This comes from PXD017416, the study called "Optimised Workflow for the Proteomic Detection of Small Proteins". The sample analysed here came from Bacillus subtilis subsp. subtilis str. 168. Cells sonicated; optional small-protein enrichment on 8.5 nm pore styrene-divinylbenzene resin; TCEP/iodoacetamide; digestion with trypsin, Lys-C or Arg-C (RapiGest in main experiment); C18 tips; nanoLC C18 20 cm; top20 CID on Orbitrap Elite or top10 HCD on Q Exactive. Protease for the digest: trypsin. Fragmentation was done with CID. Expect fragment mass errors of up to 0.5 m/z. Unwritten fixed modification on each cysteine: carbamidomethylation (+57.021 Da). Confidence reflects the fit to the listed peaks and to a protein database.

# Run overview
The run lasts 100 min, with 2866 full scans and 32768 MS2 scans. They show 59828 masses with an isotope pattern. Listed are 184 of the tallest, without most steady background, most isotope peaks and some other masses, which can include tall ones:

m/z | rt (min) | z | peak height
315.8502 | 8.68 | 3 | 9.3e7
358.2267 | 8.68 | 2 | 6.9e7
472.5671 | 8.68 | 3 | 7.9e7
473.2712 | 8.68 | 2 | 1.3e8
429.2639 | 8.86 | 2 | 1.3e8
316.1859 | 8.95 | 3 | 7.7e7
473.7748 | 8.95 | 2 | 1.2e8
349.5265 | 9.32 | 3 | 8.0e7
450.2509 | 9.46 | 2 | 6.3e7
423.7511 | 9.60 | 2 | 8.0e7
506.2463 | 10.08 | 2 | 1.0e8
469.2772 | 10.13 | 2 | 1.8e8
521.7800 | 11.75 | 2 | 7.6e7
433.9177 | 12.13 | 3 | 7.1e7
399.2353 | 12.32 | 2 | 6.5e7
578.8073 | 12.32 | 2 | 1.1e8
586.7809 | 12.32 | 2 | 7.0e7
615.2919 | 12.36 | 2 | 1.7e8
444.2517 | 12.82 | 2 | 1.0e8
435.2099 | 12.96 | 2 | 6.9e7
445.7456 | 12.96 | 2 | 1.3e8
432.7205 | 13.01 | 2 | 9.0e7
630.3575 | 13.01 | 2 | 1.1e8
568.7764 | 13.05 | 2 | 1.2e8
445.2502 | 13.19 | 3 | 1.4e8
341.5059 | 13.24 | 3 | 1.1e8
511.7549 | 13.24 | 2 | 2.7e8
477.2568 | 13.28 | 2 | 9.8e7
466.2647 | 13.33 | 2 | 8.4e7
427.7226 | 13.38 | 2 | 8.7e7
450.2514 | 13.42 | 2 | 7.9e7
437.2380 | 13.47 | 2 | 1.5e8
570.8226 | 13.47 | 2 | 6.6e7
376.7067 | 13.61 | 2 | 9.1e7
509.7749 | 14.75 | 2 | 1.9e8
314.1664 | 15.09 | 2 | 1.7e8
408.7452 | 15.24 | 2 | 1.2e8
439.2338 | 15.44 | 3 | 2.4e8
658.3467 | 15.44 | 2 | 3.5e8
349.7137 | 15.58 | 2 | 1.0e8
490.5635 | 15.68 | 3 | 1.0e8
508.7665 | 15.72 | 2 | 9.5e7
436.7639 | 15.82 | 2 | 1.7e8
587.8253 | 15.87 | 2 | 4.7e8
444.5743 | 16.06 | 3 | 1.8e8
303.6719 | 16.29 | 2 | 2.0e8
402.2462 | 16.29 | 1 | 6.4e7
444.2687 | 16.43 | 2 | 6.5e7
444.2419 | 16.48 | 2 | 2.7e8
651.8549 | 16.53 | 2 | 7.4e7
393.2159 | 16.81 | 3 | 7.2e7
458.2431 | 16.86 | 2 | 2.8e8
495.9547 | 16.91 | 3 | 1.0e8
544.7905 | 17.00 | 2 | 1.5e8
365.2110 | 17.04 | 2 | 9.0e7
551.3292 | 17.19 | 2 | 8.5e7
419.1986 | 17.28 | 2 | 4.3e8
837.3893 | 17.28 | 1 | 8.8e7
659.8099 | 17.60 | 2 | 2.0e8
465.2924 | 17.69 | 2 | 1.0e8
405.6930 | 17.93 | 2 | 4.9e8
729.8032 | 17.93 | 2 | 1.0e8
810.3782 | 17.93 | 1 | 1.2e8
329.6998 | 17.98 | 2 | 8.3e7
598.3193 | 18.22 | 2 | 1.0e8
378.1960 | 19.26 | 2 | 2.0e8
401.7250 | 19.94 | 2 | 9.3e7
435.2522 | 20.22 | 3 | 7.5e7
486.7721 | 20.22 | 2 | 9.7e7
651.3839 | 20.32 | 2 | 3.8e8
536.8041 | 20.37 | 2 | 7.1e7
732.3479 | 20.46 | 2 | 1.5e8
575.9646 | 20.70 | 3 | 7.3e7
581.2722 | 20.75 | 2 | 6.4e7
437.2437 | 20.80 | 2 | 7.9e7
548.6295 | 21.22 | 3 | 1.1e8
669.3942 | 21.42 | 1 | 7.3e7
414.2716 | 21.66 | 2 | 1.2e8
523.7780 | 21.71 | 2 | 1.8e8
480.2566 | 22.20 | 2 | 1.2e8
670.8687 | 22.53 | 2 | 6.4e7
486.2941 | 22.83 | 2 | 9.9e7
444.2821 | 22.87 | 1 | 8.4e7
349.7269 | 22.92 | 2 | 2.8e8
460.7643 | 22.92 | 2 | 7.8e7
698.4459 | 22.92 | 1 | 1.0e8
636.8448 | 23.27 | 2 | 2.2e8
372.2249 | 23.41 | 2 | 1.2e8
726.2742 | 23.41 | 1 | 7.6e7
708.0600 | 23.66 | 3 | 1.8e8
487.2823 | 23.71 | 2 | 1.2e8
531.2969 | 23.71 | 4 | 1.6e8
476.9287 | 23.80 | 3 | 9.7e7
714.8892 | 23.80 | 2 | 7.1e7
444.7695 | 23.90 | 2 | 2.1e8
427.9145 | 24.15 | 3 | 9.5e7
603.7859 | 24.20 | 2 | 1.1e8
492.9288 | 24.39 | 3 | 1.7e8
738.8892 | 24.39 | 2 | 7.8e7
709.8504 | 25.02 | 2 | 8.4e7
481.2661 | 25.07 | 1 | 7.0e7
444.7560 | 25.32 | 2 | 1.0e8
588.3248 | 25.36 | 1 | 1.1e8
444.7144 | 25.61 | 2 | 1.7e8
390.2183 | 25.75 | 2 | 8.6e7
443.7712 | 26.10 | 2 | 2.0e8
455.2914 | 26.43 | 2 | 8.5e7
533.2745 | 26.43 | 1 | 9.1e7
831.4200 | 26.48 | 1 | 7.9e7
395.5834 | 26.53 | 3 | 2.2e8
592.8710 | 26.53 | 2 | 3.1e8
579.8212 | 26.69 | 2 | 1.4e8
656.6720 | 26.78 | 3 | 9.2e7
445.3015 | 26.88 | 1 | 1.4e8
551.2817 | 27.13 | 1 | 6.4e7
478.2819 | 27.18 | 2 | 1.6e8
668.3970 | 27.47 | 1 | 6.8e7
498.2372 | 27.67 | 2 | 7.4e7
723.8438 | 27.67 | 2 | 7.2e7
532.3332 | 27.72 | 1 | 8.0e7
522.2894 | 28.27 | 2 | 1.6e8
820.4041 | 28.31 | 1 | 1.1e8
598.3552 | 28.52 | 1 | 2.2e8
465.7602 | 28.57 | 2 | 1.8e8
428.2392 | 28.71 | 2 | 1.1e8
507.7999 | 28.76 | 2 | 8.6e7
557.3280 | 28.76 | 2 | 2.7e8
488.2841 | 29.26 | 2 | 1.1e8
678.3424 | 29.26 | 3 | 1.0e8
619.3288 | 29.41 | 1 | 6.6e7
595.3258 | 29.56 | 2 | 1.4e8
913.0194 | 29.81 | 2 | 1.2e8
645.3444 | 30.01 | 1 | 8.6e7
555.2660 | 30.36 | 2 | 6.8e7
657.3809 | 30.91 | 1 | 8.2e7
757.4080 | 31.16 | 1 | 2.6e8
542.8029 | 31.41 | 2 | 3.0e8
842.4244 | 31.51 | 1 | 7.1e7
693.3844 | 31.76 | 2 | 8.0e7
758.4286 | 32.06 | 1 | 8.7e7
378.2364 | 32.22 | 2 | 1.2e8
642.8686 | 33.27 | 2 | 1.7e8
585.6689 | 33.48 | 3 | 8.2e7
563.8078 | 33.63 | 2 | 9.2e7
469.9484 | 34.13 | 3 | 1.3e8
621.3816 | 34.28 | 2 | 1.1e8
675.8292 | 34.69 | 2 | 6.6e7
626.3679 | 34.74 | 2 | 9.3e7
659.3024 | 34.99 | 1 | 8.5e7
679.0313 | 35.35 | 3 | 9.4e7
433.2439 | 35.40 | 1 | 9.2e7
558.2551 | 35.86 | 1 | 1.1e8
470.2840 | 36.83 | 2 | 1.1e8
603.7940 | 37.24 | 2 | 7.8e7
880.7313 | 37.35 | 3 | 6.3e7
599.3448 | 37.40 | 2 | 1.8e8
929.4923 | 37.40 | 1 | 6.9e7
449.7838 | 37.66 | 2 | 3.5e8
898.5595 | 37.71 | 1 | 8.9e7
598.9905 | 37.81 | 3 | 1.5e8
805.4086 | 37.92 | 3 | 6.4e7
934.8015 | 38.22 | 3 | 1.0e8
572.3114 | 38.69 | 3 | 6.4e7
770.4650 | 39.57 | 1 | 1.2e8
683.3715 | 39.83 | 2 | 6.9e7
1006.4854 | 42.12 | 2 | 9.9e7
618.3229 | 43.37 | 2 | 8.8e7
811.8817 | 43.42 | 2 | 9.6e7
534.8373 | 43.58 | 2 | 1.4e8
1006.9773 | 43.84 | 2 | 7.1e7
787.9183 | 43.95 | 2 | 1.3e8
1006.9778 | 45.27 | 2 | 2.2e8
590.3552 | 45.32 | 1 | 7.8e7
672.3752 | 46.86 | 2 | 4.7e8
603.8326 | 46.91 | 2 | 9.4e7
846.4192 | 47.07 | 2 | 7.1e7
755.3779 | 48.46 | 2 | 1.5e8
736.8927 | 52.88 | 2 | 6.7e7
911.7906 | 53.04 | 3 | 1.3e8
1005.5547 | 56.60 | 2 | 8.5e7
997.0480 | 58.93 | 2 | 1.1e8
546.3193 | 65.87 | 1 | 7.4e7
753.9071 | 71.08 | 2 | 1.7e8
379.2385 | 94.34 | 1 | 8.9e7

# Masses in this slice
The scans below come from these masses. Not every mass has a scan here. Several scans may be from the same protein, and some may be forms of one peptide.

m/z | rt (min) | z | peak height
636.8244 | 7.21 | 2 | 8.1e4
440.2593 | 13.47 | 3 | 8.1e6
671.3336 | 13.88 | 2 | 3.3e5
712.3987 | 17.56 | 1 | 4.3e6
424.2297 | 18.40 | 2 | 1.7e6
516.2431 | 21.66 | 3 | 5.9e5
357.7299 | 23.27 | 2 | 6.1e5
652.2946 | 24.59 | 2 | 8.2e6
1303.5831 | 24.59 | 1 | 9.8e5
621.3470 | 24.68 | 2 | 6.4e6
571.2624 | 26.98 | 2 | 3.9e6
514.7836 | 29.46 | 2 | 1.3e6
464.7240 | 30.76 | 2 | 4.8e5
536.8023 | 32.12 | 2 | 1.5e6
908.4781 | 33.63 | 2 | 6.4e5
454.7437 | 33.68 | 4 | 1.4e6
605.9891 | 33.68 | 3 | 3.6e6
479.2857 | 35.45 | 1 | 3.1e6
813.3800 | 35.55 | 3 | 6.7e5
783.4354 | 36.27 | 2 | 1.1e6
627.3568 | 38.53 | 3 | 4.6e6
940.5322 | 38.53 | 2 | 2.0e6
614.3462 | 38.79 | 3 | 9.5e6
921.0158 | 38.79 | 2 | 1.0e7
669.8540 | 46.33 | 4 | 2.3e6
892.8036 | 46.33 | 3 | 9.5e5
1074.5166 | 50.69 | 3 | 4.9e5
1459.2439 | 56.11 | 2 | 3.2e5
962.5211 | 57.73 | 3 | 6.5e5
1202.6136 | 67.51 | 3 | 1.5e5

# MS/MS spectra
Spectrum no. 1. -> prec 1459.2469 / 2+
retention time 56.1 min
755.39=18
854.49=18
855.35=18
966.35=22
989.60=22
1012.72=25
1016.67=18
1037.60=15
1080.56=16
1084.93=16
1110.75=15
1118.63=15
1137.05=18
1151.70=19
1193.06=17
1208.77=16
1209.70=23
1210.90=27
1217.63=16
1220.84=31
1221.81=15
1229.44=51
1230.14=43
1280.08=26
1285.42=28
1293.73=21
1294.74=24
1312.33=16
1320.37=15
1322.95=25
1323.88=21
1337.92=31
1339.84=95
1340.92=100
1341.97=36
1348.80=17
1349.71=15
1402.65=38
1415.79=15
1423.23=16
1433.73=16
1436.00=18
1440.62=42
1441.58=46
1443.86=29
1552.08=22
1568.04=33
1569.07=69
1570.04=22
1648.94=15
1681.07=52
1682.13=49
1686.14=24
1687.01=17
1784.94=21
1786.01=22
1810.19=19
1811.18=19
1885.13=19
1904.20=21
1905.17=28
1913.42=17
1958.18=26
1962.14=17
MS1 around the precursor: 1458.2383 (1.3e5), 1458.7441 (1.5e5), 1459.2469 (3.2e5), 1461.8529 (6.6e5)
Possible sequences: unidentified

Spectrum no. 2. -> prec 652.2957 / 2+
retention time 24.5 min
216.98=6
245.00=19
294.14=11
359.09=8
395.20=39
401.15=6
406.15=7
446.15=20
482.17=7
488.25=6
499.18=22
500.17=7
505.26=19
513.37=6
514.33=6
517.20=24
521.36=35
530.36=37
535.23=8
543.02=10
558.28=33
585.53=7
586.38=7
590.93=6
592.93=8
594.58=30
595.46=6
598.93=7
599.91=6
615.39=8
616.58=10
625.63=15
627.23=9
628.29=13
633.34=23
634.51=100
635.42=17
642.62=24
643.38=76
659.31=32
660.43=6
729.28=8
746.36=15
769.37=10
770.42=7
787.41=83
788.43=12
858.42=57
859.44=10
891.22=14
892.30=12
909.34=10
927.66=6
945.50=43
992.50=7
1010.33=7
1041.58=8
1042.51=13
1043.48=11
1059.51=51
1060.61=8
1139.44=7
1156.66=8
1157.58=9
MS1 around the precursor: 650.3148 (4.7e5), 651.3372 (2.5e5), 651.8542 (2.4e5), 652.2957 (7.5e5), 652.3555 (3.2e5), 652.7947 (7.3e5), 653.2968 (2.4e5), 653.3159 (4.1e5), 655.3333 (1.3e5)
Possible sequences:
#1 DENSAQTYTFK (very strong, 99%)
Source protein: Dihydrolipoyl dehydrogenase (pdhD, P21880)
Peak assignments:
ion	m/z
y2	294.14
y3	395.20
y4	558.28
y5	659.31
y6	787.41
y7	858.42
y8	945.50
y9	1059.51
y9++	530.36
y10++	594.58
b2	245.00
b3	359.09
b4	446.15
b5	517.20
b7	746.36
b8	909.34
b9	1010.33
b10	1157.58
y6-H2O	769.37
y9-H2O	1041.58
y9-NH3	1042.51
y9-H2O++	521.36
b5-H2O	499.18
b6-H2O	627.23
b6-NH3	628.29
b7-NH3	729.28
b9-H2O	992.50
b10-H2O	1139.44
a2	216.98
precursor-H2O++	643.38
y5 iso1	660.43
y6 iso1	788.43
y7 iso1	859.44
y9-NH3 iso1	1043.48
y9 iso1	1060.61

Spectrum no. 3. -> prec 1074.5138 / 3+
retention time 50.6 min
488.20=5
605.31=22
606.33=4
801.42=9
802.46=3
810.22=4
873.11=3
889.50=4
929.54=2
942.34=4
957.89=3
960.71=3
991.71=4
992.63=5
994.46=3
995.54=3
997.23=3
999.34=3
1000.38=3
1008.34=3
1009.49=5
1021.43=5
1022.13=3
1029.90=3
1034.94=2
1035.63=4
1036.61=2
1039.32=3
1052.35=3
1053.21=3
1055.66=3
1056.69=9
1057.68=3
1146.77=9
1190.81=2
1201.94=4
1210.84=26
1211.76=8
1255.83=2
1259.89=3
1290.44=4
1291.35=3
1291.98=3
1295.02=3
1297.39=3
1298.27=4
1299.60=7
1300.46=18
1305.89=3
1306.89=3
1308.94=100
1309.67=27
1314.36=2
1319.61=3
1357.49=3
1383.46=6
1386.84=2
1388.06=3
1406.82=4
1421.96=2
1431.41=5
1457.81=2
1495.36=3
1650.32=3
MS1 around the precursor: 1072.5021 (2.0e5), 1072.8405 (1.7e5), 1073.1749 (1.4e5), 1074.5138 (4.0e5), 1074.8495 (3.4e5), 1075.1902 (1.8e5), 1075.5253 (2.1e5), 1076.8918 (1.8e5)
Possible sequences:
#1 ERYEQ(deam)PHAGGLFSAQLETGGYQPVPFAGDV (weak, 45%)
#2 ERYEQPHAGGLFSAQ(deam)LETGGYQPVPFAGDV (very weak, 20%)
#3 ER(cit)YEQPHAGGLFSAQLETGGYQPVPFAGDV (very weak, 15%)
Source protein: Putative sugar lactone lactonase YvrE (yvrE, O34940), if the peptide is right
Peak assignments (first sequence):
ion	m/z
y6	605.31
y8	801.42
y9	929.54
b21++	1146.77
b22++	1210.84
b24++	1308.94
b26++	1431.41
b28++	1495.36
b8-H2O	994.46
b20-H2O++	1056.69
b24-H2O++	1300.46
y6 iso1	606.33
y8 iso1	802.46

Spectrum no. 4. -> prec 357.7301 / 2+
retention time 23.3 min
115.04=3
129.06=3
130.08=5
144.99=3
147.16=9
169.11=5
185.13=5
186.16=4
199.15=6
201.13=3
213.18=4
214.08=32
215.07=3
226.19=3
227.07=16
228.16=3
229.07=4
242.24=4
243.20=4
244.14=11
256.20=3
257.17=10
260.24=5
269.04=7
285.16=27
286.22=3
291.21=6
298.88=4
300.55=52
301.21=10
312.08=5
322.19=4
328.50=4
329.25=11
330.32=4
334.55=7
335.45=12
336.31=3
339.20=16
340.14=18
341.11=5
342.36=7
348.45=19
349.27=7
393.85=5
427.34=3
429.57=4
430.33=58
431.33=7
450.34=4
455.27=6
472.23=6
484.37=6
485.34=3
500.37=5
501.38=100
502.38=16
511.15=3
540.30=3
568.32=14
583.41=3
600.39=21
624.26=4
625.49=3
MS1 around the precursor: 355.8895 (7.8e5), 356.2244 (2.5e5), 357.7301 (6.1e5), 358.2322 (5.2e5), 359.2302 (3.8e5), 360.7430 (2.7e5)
Possible sequences:
#1 GGVAGLLK (very strong, 99%)
Source protein: Dihydrolipoyl dehydrogenase (pdhD, P21880)
Peak assignments:
ion	m/z
y1	147.16
y2	260.24
y4	430.33
y5	501.38
y6	600.39
y6++	300.55
y7++	329.25
b2	115.04
b3	214.08
b4	285.16
b6	455.27
b7	568.32
y1-NH3	130.08
y2-H2O	242.24
y5-NH3	484.37
y6-NH3	583.41
a4	257.17
y4 iso1	431.33
y5-NH3 iso1	485.34
y5 iso1	502.38

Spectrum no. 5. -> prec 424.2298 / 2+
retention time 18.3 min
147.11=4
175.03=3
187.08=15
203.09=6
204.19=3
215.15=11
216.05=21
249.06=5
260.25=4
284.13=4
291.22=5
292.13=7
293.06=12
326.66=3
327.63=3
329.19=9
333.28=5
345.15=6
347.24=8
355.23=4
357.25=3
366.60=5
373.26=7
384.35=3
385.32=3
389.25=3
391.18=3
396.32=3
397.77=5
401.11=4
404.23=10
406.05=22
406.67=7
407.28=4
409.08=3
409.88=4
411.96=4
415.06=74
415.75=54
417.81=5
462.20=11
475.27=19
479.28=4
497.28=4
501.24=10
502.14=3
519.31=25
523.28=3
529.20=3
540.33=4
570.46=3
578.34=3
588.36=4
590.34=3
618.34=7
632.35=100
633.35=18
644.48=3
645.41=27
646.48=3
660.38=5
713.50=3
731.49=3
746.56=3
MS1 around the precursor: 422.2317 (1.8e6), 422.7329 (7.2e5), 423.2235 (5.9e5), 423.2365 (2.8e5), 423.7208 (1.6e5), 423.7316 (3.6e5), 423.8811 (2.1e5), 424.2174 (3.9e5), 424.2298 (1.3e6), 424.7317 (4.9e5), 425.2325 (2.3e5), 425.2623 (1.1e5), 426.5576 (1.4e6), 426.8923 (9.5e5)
Possible sequences:
#1 DSGIQSLK (very strong, 99%)
Source protein: Arginine-binding extracellular protein ArtP (artP, P54535)
Peak assignments:
ion	m/z
y1	147.11
y2	260.25
y3	347.24
y4	475.27
y6	645.41
b2	203.09
b4	373.26
b5	501.24
y3-H2O	329.19
b4-H2O	355.23
a2	175.03
precursor-H2O++	415.06
b5 iso1	502.14
y6 iso1	646.48

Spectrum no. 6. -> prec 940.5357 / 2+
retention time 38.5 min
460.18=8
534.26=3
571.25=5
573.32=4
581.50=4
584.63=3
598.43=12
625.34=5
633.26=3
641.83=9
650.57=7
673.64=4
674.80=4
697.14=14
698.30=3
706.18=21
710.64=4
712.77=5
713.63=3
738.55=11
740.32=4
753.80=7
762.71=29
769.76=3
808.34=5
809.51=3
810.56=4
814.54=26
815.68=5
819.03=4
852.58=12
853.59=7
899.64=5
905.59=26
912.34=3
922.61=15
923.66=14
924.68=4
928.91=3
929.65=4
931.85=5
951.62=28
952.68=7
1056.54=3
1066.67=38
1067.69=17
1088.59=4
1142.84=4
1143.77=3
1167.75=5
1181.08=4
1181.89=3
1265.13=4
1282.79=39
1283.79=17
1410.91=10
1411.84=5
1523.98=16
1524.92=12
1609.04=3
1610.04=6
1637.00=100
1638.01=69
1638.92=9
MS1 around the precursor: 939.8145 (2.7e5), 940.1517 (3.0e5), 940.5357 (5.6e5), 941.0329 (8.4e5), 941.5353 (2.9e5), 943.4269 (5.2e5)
Possible sequences:
#1 AAVLNRINVDTDQIIPK (very strong, 99%)
Source protein: 3-isopropylmalate dehydratase small subunit (leuD, P94568)
Peak assignments:
ion	m/z
y5	598.43
y7	814.54
y8	929.65
b6	625.34
b7	738.55
b8	852.58
b9	951.62
b10	1066.67
b11	1167.75
b12	1282.79
b12++	641.83
b13	1410.91
b14	1523.98
b14++	762.71
b15	1637.00
y5-NH3	581.50
a7	710.64
a15	1609.04
y7 iso1	815.68
b8 iso1	853.59
b9 iso1	952.68
b10 iso1	1067.69
b12 iso1	1283.79
b14 iso1	1524.92
b15 iso1	1638.01

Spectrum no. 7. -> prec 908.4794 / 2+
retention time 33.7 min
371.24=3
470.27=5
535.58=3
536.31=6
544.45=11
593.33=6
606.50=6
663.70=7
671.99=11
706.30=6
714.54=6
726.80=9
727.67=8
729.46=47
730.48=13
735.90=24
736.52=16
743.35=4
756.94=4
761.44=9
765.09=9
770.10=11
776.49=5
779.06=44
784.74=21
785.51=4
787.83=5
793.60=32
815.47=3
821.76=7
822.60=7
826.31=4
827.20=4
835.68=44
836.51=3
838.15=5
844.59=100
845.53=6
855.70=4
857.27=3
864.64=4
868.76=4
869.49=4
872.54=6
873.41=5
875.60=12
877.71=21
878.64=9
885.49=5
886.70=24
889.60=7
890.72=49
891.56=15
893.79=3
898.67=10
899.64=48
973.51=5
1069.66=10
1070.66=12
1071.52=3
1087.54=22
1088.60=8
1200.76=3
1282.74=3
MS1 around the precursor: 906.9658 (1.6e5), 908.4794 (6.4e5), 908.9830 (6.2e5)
Possible sequences:
#1 TEDRNRISDLVQEIK (very strong, 99%)
Source protein: Arginine-binding extracellular protein ArtP (artP, P54535)
Peak assignments:
ion	m/z
y6	729.46
y7	844.59
y12++	735.90
y13++	793.60
b7	885.49
b9	1087.54
b9++	544.45
b13++	779.06
b14++	835.68
y3-H2O	371.24
y13-H2O++	784.74
b9-H2O	1069.66
b11-NH3	1282.74
precursor-H2O++	899.64
y6 iso1	730.48
y7 iso1	845.53
b9 iso1	1088.60

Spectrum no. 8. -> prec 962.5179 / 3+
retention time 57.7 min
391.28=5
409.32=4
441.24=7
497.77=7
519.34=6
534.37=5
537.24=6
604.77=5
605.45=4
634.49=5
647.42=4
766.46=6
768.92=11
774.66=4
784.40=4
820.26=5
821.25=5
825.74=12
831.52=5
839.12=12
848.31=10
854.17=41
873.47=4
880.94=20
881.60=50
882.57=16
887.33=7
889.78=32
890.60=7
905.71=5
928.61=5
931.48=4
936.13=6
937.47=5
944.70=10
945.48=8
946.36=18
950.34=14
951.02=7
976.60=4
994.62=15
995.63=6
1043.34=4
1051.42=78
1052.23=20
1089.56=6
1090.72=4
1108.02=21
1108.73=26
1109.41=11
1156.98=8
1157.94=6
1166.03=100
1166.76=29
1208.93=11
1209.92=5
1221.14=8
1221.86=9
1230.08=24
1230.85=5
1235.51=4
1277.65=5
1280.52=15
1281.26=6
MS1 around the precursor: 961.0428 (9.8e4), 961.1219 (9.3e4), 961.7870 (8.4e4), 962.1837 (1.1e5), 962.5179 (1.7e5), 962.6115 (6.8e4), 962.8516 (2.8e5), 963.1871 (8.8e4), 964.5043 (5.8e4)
Possible sequences:
#1 EPVTQDNPLLQ(deam)LDNVTLLPHIGSATAK (very weak, 35%)
#2 EPVTQDN(deam)PLLQLDNVTLLPHIGSATAK (very weak, 25%)
#3 EPVTQDNPLLQLDN(deam)VTLLPHIGSATAK (very weak, 25%)
Source protein: Probable 2-ketogluconate reductase (yvcT, O32264)
Peak assignments (first sequence):
ion	m/z
y6	534.37
y7	647.42
y12	1208.93
y15++	768.92
y16++	825.74
y21++	1108.73
y22++	1166.03
y23++	1230.08
y24+++	854.17
b4-H2O	409.32
y9 or b8	881.60
b16++ or y17++	889.78
y10 or b9	994.62
b19++ or y20++	1051.42
y12 iso1	1209.92

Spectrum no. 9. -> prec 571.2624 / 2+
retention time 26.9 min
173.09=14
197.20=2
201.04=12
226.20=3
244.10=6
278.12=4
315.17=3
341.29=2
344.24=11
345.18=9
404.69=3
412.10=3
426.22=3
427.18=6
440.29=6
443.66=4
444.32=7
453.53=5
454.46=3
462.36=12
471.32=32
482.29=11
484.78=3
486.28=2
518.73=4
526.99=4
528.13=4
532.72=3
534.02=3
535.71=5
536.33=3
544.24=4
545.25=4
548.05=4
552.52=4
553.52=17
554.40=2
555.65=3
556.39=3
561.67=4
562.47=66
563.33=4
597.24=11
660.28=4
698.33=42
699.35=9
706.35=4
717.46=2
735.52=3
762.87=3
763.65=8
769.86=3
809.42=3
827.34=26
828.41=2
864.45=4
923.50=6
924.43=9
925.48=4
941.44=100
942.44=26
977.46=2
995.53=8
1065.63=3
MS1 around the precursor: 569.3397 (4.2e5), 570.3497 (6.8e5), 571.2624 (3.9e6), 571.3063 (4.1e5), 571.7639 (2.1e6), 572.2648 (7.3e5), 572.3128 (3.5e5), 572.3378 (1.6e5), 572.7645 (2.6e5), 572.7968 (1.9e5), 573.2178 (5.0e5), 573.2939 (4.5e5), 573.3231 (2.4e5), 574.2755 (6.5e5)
Possible sequences:
#1 SLNETDGFMK (very strong, 99%)
Source protein: Dihydrolipoyl dehydrogenase (pdhD, P21880)
Peak assignments:
ion	m/z
y2	278.12
y4	482.29
y5	597.24
y6	698.33
y7	827.34
y8	941.44
y8++	471.32
b2	201.04
b3	315.17
b4	444.32
b5	545.25
b6	660.28
b7	717.46
b8	864.45
b9	995.53
y7-H2O	809.42
y8-H2O	923.50
y8-NH3	924.43
y8-H2O++	462.36
b4-H2O	426.22
b4-NH3	427.18
b9-H2O	977.46
a2	173.09
precursor-H2O++	562.47
y7 iso1	828.41
y8-NH3 iso1	925.48
y8 iso1	942.44

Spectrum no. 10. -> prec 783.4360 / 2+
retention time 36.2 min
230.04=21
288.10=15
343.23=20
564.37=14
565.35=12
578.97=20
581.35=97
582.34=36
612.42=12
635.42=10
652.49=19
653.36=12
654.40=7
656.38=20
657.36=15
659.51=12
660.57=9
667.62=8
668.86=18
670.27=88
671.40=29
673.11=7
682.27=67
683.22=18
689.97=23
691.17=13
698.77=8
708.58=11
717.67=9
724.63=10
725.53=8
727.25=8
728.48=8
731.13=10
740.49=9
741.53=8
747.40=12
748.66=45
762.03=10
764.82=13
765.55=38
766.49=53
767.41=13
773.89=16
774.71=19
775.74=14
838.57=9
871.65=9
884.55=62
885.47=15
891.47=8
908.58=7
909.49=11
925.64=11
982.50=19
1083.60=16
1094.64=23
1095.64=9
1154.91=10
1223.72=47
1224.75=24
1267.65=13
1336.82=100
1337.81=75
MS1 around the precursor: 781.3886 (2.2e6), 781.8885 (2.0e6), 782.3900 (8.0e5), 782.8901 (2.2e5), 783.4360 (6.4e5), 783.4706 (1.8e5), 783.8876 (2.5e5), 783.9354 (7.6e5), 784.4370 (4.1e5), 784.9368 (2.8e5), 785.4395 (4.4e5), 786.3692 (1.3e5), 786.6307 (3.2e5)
Possible sequences:
#1 NAIIATGSRPIELPN (very strong, 99%)
Source protein: Dihydrolipoyl dehydrogenase (pdhD, P21880)
Peak assignments:
ion	m/z
y2	230.04
y3	343.23
y6	682.27
y7	838.57
y8	925.64
y9	982.50
y10	1083.60
y12	1267.65
b9	884.55
b11	1094.64
b12	1223.72
b12++	612.42
b13	1336.82
b13++	668.86
y8-NH3	908.58
b14++ or y14-H2O++	717.67
precursor-H2O++	774.71
y6 iso1	683.22
b9 iso1	885.47
b11 iso1	1095.64
b12 iso1	1224.75
b13 iso1	1337.81

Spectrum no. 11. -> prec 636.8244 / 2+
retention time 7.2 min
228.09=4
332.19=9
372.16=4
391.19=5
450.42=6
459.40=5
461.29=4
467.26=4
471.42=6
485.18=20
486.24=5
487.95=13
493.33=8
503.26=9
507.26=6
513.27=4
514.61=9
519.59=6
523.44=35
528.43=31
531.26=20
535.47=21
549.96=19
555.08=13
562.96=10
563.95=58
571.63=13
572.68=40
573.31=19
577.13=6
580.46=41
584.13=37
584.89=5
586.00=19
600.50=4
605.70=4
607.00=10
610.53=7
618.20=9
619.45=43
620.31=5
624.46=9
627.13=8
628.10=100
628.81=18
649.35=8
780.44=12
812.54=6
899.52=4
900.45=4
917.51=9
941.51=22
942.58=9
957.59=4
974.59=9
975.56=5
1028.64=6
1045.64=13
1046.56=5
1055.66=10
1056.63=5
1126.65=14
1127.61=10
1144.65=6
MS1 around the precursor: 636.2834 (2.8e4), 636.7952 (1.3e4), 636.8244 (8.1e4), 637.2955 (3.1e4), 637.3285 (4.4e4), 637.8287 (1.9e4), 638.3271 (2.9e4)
Possible sequences:
#1 INAGHRYENAK (very strong, 99%)
Source protein: Dihydrolipoyl dehydrogenase (pdhD, P21880)
Peak assignments:
ion	m/z
y3	332.19
y4	461.29
y5	624.46
y6	780.44
y7	917.51
y7++	459.40
y8	974.59
y8++	487.95
y9	1045.64
y9++	523.44
y10++	580.46
b2	228.09
b5	493.33
b6	649.35
b7	812.54
b8	941.51
b9	1055.66
b9++	528.43
b10	1126.65
b10++	563.95
y7-H2O	899.52
y8-NH3	957.59
y9-NH3	1028.64
precursor-H2O++	628.10
b8 iso1	942.58
y8 iso1	975.56
y9 iso1	1046.56
b9 iso1	1056.63
b10 iso1	1127.61

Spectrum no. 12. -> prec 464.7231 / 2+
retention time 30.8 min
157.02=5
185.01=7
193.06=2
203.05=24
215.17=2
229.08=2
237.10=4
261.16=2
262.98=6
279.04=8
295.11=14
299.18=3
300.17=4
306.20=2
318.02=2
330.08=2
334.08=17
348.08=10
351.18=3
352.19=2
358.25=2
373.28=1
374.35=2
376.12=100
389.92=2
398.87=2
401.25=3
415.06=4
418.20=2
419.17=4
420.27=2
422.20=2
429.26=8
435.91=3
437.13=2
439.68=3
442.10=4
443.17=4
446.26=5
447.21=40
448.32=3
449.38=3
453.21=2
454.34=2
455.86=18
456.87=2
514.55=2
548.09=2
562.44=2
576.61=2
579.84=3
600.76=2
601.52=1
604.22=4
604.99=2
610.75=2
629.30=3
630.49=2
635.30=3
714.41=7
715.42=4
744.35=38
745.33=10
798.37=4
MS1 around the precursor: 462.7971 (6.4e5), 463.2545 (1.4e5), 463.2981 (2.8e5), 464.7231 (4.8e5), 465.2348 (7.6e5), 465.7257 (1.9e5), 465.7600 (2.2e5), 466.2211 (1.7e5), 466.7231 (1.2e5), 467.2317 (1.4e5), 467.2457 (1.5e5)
Possible sequences:
#1 ALDDYGFK (very strong, 99%)
Source protein: 3-isopropylmalate dehydratase small subunit (leuD, P94568)
Peak assignments:
ion	m/z
y3	351.18
y5	629.30
y6	744.35
y7++	429.26
b2	185.01
b3	300.17
b4	415.06
b6	635.30
y3-NH3	334.08
a2	157.02
precursor-H2O++	455.86
y6 iso1	745.33

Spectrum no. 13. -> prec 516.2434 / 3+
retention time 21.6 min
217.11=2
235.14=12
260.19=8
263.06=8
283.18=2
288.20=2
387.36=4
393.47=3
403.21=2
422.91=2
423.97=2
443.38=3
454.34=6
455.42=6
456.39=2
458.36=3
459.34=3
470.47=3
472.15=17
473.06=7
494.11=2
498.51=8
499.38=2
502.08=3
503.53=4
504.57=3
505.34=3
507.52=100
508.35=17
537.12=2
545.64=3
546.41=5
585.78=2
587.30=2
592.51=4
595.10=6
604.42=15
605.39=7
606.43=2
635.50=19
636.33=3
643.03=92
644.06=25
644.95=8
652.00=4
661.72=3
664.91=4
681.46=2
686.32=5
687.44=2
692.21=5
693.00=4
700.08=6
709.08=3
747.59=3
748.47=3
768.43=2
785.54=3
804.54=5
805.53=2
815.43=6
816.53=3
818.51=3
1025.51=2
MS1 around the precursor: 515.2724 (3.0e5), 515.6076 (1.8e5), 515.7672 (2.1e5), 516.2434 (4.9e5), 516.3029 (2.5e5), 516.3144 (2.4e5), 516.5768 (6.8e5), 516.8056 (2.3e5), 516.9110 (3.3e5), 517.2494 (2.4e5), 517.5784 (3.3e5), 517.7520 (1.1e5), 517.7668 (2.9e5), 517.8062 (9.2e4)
Possible sequences:
#1 YVTCCAFGGRDLK (very weak, 35%)
Source protein: Putative sugar lactone lactonase YvrE (yvrE, O34940), if the peptide is right
Peak assignments:
ion	m/z
y2	260.19
y11++	643.03
b2	263.06
b11-H2O++	635.50
a2	235.14

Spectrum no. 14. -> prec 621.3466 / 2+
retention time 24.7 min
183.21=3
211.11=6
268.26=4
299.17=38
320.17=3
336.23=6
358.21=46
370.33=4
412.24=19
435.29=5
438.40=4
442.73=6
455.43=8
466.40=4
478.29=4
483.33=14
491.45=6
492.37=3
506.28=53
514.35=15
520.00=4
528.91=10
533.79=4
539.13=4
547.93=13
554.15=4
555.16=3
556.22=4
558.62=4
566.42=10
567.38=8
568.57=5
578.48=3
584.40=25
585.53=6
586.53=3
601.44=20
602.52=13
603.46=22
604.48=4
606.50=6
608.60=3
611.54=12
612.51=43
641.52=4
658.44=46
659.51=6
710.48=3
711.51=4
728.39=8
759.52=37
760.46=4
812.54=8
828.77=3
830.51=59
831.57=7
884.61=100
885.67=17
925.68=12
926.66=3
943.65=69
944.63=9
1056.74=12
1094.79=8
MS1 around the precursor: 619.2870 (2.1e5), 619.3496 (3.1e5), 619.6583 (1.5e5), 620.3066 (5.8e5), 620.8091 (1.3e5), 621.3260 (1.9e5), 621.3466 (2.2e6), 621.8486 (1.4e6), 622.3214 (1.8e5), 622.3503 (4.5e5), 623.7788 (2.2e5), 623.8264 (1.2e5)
Against scan 10, the neutral mass is about 324.18 Da lighter. Shared peaks include that scan's b9 and b11. Shifted by that mass: scan 10's y6 to 358.21 (y3 here), y7 to 514.35 (y4 here), y8 to 601.44 (y5 here), y9 to 658.44 (y6 here), y10 to 759.52 (y7 here).
Possible sequences:
#1 NAIIATGSRPIE (very strong, 99%)
Source protein: Dihydrolipoyl dehydrogenase (pdhD, P21880)
Peak assignments:
ion	m/z
y3	358.21
y4	514.35
y5	601.44
y6	658.44
y7	759.52
y8	830.51
y9	943.65
y10	1056.74
y10++	528.91
b3	299.17
b4	412.24
b5	483.33
b6	584.40
b7	641.52
b8	728.39
b9	884.61
b11	1094.79
b11++	547.93
y8-H2O	812.54
b5-NH3	466.40
b6-H2O	566.42
b8-H2O	710.48
b8-NH3	711.51
a5	455.43
precursor-H2O++	612.51
b6 iso1	585.53
y6 iso1	659.51
y7 iso1	760.46
y8 iso1	831.57
b9 iso1	885.67
y9 iso1	944.63

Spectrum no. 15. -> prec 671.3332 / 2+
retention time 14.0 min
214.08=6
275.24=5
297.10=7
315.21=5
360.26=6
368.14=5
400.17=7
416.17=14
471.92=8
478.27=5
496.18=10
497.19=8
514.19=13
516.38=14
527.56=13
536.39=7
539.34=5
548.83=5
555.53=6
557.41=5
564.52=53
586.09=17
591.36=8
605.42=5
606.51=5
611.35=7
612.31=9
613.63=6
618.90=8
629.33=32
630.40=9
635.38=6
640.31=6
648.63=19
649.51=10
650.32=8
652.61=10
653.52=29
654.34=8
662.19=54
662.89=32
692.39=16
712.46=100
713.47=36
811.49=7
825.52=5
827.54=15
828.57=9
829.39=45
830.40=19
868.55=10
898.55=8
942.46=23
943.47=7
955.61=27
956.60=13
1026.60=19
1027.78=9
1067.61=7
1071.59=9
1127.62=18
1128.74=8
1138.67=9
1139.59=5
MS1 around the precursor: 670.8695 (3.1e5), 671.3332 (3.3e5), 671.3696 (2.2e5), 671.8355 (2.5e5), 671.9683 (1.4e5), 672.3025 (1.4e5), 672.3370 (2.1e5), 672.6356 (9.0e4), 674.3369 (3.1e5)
Possible sequences: no confident match

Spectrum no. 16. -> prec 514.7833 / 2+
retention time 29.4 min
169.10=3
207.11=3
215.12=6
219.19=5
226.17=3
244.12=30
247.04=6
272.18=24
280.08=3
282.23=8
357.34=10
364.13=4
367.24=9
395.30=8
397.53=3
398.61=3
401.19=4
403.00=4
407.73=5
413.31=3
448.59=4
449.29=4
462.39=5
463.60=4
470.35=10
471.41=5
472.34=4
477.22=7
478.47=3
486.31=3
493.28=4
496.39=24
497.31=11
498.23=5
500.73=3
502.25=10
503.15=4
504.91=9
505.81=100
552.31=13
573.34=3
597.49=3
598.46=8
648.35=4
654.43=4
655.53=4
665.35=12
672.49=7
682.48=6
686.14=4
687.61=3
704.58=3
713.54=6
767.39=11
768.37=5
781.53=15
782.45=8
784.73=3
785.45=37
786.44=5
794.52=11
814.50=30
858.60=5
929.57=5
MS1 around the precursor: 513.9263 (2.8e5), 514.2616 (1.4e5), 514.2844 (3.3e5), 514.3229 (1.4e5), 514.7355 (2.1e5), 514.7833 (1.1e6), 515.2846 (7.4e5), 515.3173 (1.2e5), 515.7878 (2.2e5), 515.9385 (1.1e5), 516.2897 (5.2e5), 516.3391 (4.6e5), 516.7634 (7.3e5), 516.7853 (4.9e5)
Relative to scan 6, this peptide measures about 851.50 Da lighter. Shared peaks include that scan's y5, y7 and y8. Moved by the same mass: scan 6's b10 to 215.12 (b2 here), b14 to 672.49 (b6 here), b15 to 785.45 (b7 here).
Possible sequences:
#1 VDTDQIIPK (very strong, 99%)
Source protein: 3-isopropylmalate dehydratase small subunit (leuD, P94568)
Peak assignments:
ion	m/z
y2	244.12
y3	357.34
y4	470.35
y5	598.46
y6	713.54
y7	814.50
y8	929.57
b2	215.12
b6	672.49
b7	785.45
y2-H2O	226.17
b4-H2O	413.31
b6-H2O	654.43
b7-H2O	767.39
precursor-H2O++	505.81
b7 iso1	786.44

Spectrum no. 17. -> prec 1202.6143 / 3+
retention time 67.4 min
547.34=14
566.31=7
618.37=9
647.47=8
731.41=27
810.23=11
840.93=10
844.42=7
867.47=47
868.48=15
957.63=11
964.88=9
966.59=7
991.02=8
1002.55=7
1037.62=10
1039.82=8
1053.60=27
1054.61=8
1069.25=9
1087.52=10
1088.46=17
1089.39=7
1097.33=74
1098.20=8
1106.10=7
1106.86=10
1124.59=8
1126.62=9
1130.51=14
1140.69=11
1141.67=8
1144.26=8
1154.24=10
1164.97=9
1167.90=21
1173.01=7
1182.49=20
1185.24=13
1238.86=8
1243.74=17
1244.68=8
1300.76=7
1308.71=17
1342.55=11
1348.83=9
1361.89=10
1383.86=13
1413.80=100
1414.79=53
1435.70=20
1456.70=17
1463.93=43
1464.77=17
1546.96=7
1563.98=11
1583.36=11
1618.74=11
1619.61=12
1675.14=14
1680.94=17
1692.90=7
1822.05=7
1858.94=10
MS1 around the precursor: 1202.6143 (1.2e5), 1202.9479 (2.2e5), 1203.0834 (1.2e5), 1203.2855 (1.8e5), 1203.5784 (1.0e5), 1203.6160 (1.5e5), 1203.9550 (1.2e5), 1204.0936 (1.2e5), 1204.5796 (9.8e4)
Possible sequences:
#1 AIAGEPAEIDYLGIPAVVFSEPELASVGYTEAQAK (strong, 90%)
Source protein: Dihydrolipoyl dehydrogenase (pdhD, P21880)
Peak assignments:
ion	m/z
y6	647.47
y8	867.47
y9	966.59
y10	1053.60
y11	1124.59
y14	1463.93
y21++	1097.33
y23++	1182.49
y24++	1238.86
b11	1130.51
b12	1243.74
b13	1300.76
b14	1413.80
b17	1680.94
b23++	1185.24
y13-H2O	1348.83
y20-H2O++	1039.82
y8 iso1	868.48
y10 iso1	1054.61
b12 iso1	1244.68
b14 iso1	1414.79
y14 iso1	1464.77

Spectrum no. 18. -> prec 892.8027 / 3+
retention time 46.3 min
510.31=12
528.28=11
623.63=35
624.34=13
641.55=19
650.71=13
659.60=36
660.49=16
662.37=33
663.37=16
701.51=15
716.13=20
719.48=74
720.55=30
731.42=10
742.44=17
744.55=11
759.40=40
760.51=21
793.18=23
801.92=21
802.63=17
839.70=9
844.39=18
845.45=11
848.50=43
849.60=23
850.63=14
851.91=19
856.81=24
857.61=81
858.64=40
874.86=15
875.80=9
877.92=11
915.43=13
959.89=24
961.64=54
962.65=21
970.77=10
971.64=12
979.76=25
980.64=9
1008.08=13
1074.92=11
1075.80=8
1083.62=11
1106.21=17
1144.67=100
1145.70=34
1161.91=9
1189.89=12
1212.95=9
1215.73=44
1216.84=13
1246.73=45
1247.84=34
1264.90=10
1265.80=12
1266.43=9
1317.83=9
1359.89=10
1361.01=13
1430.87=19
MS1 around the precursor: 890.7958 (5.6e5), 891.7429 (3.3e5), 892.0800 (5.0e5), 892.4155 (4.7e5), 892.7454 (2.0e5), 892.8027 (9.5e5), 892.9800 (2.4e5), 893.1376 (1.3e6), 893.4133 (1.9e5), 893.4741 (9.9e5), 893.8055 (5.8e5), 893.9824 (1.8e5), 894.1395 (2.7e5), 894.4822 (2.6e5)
Possible sequences:
#1 QCRTNVPNIYAIGDIIEGPPLAHK (very strong, 99%)
Source protein: Dihydrolipoyl dehydrogenase (pdhD, P21880)
Peak assignments:
ion	m/z
y6	662.37
y7	719.48
y8	848.50
y9	961.64
y12	1246.73
y13	1359.89
y18++	959.89
b6	759.40
b9	1083.62
b11	1317.83
b11++	659.60
b13++	744.55
b14++	801.92
b17++	979.76
b18++	1008.08
b21++	1161.91
b4-H2O	528.28
a6	731.42
y12++ or b10++	623.63
y14++ or b12++	716.13
b23++ or y23-H2O++	1265.80
y14 or b12	1430.87
y6 iso1	663.37
y7 iso1	720.55
b6 iso1	760.51
y8 iso1	849.60
y9 iso1	962.65
y12 iso1	1247.84

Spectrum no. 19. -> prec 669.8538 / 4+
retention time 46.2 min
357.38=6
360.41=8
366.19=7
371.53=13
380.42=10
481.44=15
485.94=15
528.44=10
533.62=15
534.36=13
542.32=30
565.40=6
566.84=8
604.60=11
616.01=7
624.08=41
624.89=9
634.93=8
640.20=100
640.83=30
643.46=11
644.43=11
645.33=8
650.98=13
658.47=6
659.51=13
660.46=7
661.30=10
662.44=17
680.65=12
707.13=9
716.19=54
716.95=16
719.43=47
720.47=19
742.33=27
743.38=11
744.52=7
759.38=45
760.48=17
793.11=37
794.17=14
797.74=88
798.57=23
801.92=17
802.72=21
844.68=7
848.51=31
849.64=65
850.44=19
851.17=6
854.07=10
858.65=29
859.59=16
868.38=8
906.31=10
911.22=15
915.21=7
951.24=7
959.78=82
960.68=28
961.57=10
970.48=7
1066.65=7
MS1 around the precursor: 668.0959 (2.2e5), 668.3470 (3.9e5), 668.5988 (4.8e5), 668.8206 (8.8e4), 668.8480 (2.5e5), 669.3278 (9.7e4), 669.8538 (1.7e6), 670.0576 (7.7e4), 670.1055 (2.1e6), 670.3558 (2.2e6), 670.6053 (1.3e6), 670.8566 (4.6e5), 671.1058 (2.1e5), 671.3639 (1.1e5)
The same neutral mass as scan 18, at another charge and at about the same time. The peaks in common include scan 18's b6, b11++, b14++, y6, y7, y8 and y18++.
Possible sequences:
#1 QCRTNVPNIYAIGDIIEGPPLAHK (very strong, 99%)
Source protein: Dihydrolipoyl dehydrogenase (pdhD, P21880)
Peak assignments:
ion	m/z
y5	565.40
y6	662.44
y7	719.43
y7++	360.41
y8	848.51
y9++	481.44
y13++	680.65
y15++	797.74
y16++	854.07
y17++	911.22
y18++	959.78
y18+++	640.20
b6	759.38
b6++	380.42
b8	970.48
b8++	485.94
b9++	542.32
b11++	659.51
b14++	801.92
b15++	858.65
b16++	915.21
b6-NH3	742.33
b14-H2O++	793.11
b15-H2O++	849.64
y12++ or b10++	624.08
b12-H2O++ or y14-H2O++	707.13
y14++ or b12++	716.19
y7 iso1	720.47
b6-NH3 iso1	743.38
b6 iso1	760.48

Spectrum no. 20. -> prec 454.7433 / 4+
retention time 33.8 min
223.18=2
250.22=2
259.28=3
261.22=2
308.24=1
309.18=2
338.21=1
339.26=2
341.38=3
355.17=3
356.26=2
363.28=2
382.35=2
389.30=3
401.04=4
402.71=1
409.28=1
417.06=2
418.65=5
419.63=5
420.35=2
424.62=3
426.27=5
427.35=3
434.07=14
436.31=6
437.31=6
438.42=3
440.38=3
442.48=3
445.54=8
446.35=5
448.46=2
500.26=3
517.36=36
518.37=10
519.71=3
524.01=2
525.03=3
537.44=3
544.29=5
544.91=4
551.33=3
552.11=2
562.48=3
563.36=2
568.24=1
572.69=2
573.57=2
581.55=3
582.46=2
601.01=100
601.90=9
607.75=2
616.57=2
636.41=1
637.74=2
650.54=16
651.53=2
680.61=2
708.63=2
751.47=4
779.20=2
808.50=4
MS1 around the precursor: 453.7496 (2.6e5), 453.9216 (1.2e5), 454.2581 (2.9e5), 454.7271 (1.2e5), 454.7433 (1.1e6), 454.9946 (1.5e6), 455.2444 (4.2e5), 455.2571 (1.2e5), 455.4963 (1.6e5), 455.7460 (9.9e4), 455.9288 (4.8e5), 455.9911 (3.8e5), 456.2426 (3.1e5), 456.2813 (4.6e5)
Possible sequences:
#1 TEDRNRISDLVQEIK (strong, 90%)
Source protein: Arginine-binding extracellular protein ArtP (artP, P54535)
Peak assignments:
ion	m/z
y3	389.30
y4	517.36
b9++	544.29
b11++	650.54
b11+++ or b7-H2O++	434.07
y10++ or b10++	601.01
y4 iso1	518.37

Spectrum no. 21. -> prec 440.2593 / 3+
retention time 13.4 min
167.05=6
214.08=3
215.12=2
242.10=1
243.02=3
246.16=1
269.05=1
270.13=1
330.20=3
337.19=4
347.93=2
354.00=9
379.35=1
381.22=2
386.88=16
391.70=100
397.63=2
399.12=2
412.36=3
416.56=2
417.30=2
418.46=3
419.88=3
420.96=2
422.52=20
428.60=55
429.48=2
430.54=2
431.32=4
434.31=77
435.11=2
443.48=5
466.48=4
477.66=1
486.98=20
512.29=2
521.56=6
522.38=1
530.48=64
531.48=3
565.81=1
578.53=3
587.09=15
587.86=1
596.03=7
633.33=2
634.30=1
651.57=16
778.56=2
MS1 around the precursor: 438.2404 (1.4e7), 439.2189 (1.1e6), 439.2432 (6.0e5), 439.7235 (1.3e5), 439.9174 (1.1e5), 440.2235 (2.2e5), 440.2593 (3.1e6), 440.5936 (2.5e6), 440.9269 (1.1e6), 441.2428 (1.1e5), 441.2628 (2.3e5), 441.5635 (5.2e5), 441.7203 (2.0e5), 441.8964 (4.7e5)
Possible sequences:
#1 QMSSLVTRRLK (very strong, 99%)
Source protein: Dihydrolipoyl dehydrogenase (pdhD, P21880)
Peak assignments:
ion	m/z
y5++	337.19
y6++	386.88
y8++	486.98
y10++	596.03
b10+++	391.70
b3-NH3	330.20
y9+++ or b9+++	354.00
y9++ or b9++	530.48
b10++ or y10-H2O++	587.09

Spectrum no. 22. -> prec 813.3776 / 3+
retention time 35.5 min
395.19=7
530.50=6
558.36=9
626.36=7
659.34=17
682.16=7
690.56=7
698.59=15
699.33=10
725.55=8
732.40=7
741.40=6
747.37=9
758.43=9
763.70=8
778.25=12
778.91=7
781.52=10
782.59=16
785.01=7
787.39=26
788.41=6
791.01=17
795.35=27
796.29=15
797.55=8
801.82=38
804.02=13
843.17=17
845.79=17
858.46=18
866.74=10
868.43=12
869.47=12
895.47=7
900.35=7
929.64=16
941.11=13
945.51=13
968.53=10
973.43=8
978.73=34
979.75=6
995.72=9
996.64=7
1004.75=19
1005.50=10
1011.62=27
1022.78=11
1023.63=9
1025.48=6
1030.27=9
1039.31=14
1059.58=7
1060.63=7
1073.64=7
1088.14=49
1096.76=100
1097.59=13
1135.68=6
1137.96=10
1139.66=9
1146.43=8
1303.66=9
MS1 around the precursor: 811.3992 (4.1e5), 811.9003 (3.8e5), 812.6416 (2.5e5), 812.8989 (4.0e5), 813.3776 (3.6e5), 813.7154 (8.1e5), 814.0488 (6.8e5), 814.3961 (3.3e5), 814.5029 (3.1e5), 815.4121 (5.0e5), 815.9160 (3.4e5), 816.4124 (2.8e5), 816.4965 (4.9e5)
Compared with scan 2, the neutral mass is about 1134.53 Da heavier. Shared peaks include scan 2's y3, y4, y5, y6, y7, y8, y9 and y9++.
Possible sequences:
#1 FVDSNSVRVMDENSAQTYTFK (very strong, 99%)
Source protein: Dihydrolipoyl dehydrogenase (pdhD, P21880)
Peak assignments:
ion	m/z
y3	395.19
y4	558.36
y5	659.34
y6	787.39
y7	858.46
y8	945.51
y9	1059.58
y9++	530.50
y11	1303.66
y14++	845.79
y17++	995.72
y18++	1039.31
y19++	1096.76
b10	1135.68
b12++	690.56
b13++	747.37
b14++	791.01
b17++	941.11
b18++	1022.78
y16-H2O++	929.64
b7-NH3	732.40
y6 iso1	788.41

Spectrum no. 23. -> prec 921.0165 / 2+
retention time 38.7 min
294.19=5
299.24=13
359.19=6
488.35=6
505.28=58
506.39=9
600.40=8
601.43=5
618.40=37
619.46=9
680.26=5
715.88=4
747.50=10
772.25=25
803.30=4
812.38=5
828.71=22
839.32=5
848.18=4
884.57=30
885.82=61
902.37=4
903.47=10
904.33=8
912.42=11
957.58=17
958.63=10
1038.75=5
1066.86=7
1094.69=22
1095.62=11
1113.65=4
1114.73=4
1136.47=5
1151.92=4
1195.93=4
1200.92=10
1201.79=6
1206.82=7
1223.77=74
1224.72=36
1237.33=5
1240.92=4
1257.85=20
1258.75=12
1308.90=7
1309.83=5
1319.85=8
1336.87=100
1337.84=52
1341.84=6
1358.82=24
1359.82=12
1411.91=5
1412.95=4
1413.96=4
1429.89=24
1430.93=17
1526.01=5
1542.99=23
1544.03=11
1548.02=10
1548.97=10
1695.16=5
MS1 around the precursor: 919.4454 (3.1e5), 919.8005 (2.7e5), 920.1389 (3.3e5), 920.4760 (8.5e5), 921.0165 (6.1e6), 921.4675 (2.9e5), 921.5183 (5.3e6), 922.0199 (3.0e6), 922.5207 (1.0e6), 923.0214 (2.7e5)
Compared with scan 10, the neutral mass is about 275.16 Da heavier. The peaks in common include that scan's b9, b11, b12 and b13. Moved by the same mass: scan 10's y2 to 505.28 (y4 here), y3 to 618.40 (y5 here), y6 to 957.58 (y8 here), y7 to 1113.65 (y9 here), y8 to 1200.92 (y10 here).
Possible sequences:
#1 NAIIATGSRPIELPNFK (very strong, 99%)
Source protein: Dihydrolipoyl dehydrogenase (pdhD, P21880)
Peak assignments:
ion	m/z
y2	294.19
y4	505.28
y5	618.40
y6	747.50
y8	957.58
y9	1113.65
y10	1200.92
y11	1257.85
y12	1358.82
y13	1429.89
y14	1542.99
y14++	772.25
y15++	828.71
b3	299.24
b9	884.57
b11	1094.69
b12	1223.77
b13	1336.87
b15	1548.02
b16	1695.16
b16++	848.18
y4-NH3	488.35
y5-H2O	600.40
y12-NH3	1341.84
y13-H2O	1411.91
y14-NH3	1526.01
b12-NH3	1206.82
b13-NH3	1319.85
a13	1308.90
precursor-H2O++	912.42
y4 iso1	506.39
y5 iso1	619.46
y8 iso1	958.63
b11 iso1	1095.62
y10 iso1	1201.79
b12 iso1	1224.72
y11 iso1	1258.75
b13 iso1	1337.84
y12 iso1	1359.82
y13-H2O iso1	1412.95
y13 iso1	1430.93
y14 iso1	1544.03
b15 iso1	1548.97

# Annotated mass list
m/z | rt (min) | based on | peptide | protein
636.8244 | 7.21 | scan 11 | INAGHRYENAK | pdhD
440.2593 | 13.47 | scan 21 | QMSSLVTRRLK | pdhD
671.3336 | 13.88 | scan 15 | unassigned | -
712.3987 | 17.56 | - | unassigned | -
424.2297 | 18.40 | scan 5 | DSGIQSLK | artP
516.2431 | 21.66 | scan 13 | YVTCCAFGGRDLK (only a guess) | yvrE, if the peptide is right
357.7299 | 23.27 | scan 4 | GGVAGLLK | pdhD
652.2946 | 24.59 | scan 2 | DENSAQTYTFK | pdhD
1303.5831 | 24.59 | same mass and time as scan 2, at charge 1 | DENSAQTYTFK | pdhD
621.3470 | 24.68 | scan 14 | NAIIATGSRPIE | pdhD
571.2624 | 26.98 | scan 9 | SLNETDGFMK | pdhD
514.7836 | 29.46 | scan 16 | VDTDQIIPK | leuD
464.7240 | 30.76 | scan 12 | ALDDYGFK | leuD
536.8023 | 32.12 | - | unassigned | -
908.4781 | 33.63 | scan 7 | TEDRNRISDLVQEIK | artP
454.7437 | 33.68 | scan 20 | TEDRNRISDLVQEIK | artP
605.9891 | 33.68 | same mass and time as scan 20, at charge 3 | TEDRNRISDLVQEIK | artP
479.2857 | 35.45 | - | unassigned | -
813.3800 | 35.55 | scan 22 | FVDSNSVRVMDENSAQTYTFK | pdhD
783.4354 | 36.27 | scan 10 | NAIIATGSRPIELPN | pdhD
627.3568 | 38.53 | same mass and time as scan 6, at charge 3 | AAVLNRINVDTDQIIPK | leuD
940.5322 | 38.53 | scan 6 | AAVLNRINVDTDQIIPK | leuD
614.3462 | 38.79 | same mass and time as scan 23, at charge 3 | NAIIATGSRPIELPNFK | pdhD
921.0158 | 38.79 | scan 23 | NAIIATGSRPIELPNFK | pdhD
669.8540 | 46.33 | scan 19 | QCRTNVPNIYAIGDIIEGPPLAHK | pdhD
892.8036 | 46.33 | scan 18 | QCRTNVPNIYAIGDIIEGPPLAHK | pdhD
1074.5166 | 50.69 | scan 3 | ERYEQ(deam)PHAGGLFSAQLETGGYQPVPFAGDV (only a guess) | yvrE, if the peptide is right
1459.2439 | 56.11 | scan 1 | unassigned | -
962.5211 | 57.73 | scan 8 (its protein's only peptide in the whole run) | EPVTQDNPLLQ(deam)LDNVTLLPHIGSATAK (site uncertain) | yvcT (rests on one peptide)
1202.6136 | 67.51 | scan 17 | AIAGEPAEIDYLGIPAVVFSEPELASVGYTEAQAK | pdhD

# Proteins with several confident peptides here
- Scans 2, 4, 9, 10, 11, 14, 17, 18, 19, 21, 22 and 23: 11 peptides of Dihydrolipoyl dehydrogenase (pdhD, P21880). These scans cover residues 59-69, 101-108, 121-158, 218-228, 302-325, 336-370 and 391-400 of its 470 residues.
- Scans 5, 7 and 20: 2 peptides of Arginine-binding extracellular protein ArtP (artP, P54535). These scans cover residues 126-133 and 163-177 of its 255 residues.
- Scans 6, 12 and 16: 3 peptides of 3-isopropylmalate dehydratase small subunit (leuD, P94568). These scans cover residues 11-27 and 89-96 of its 199 residues.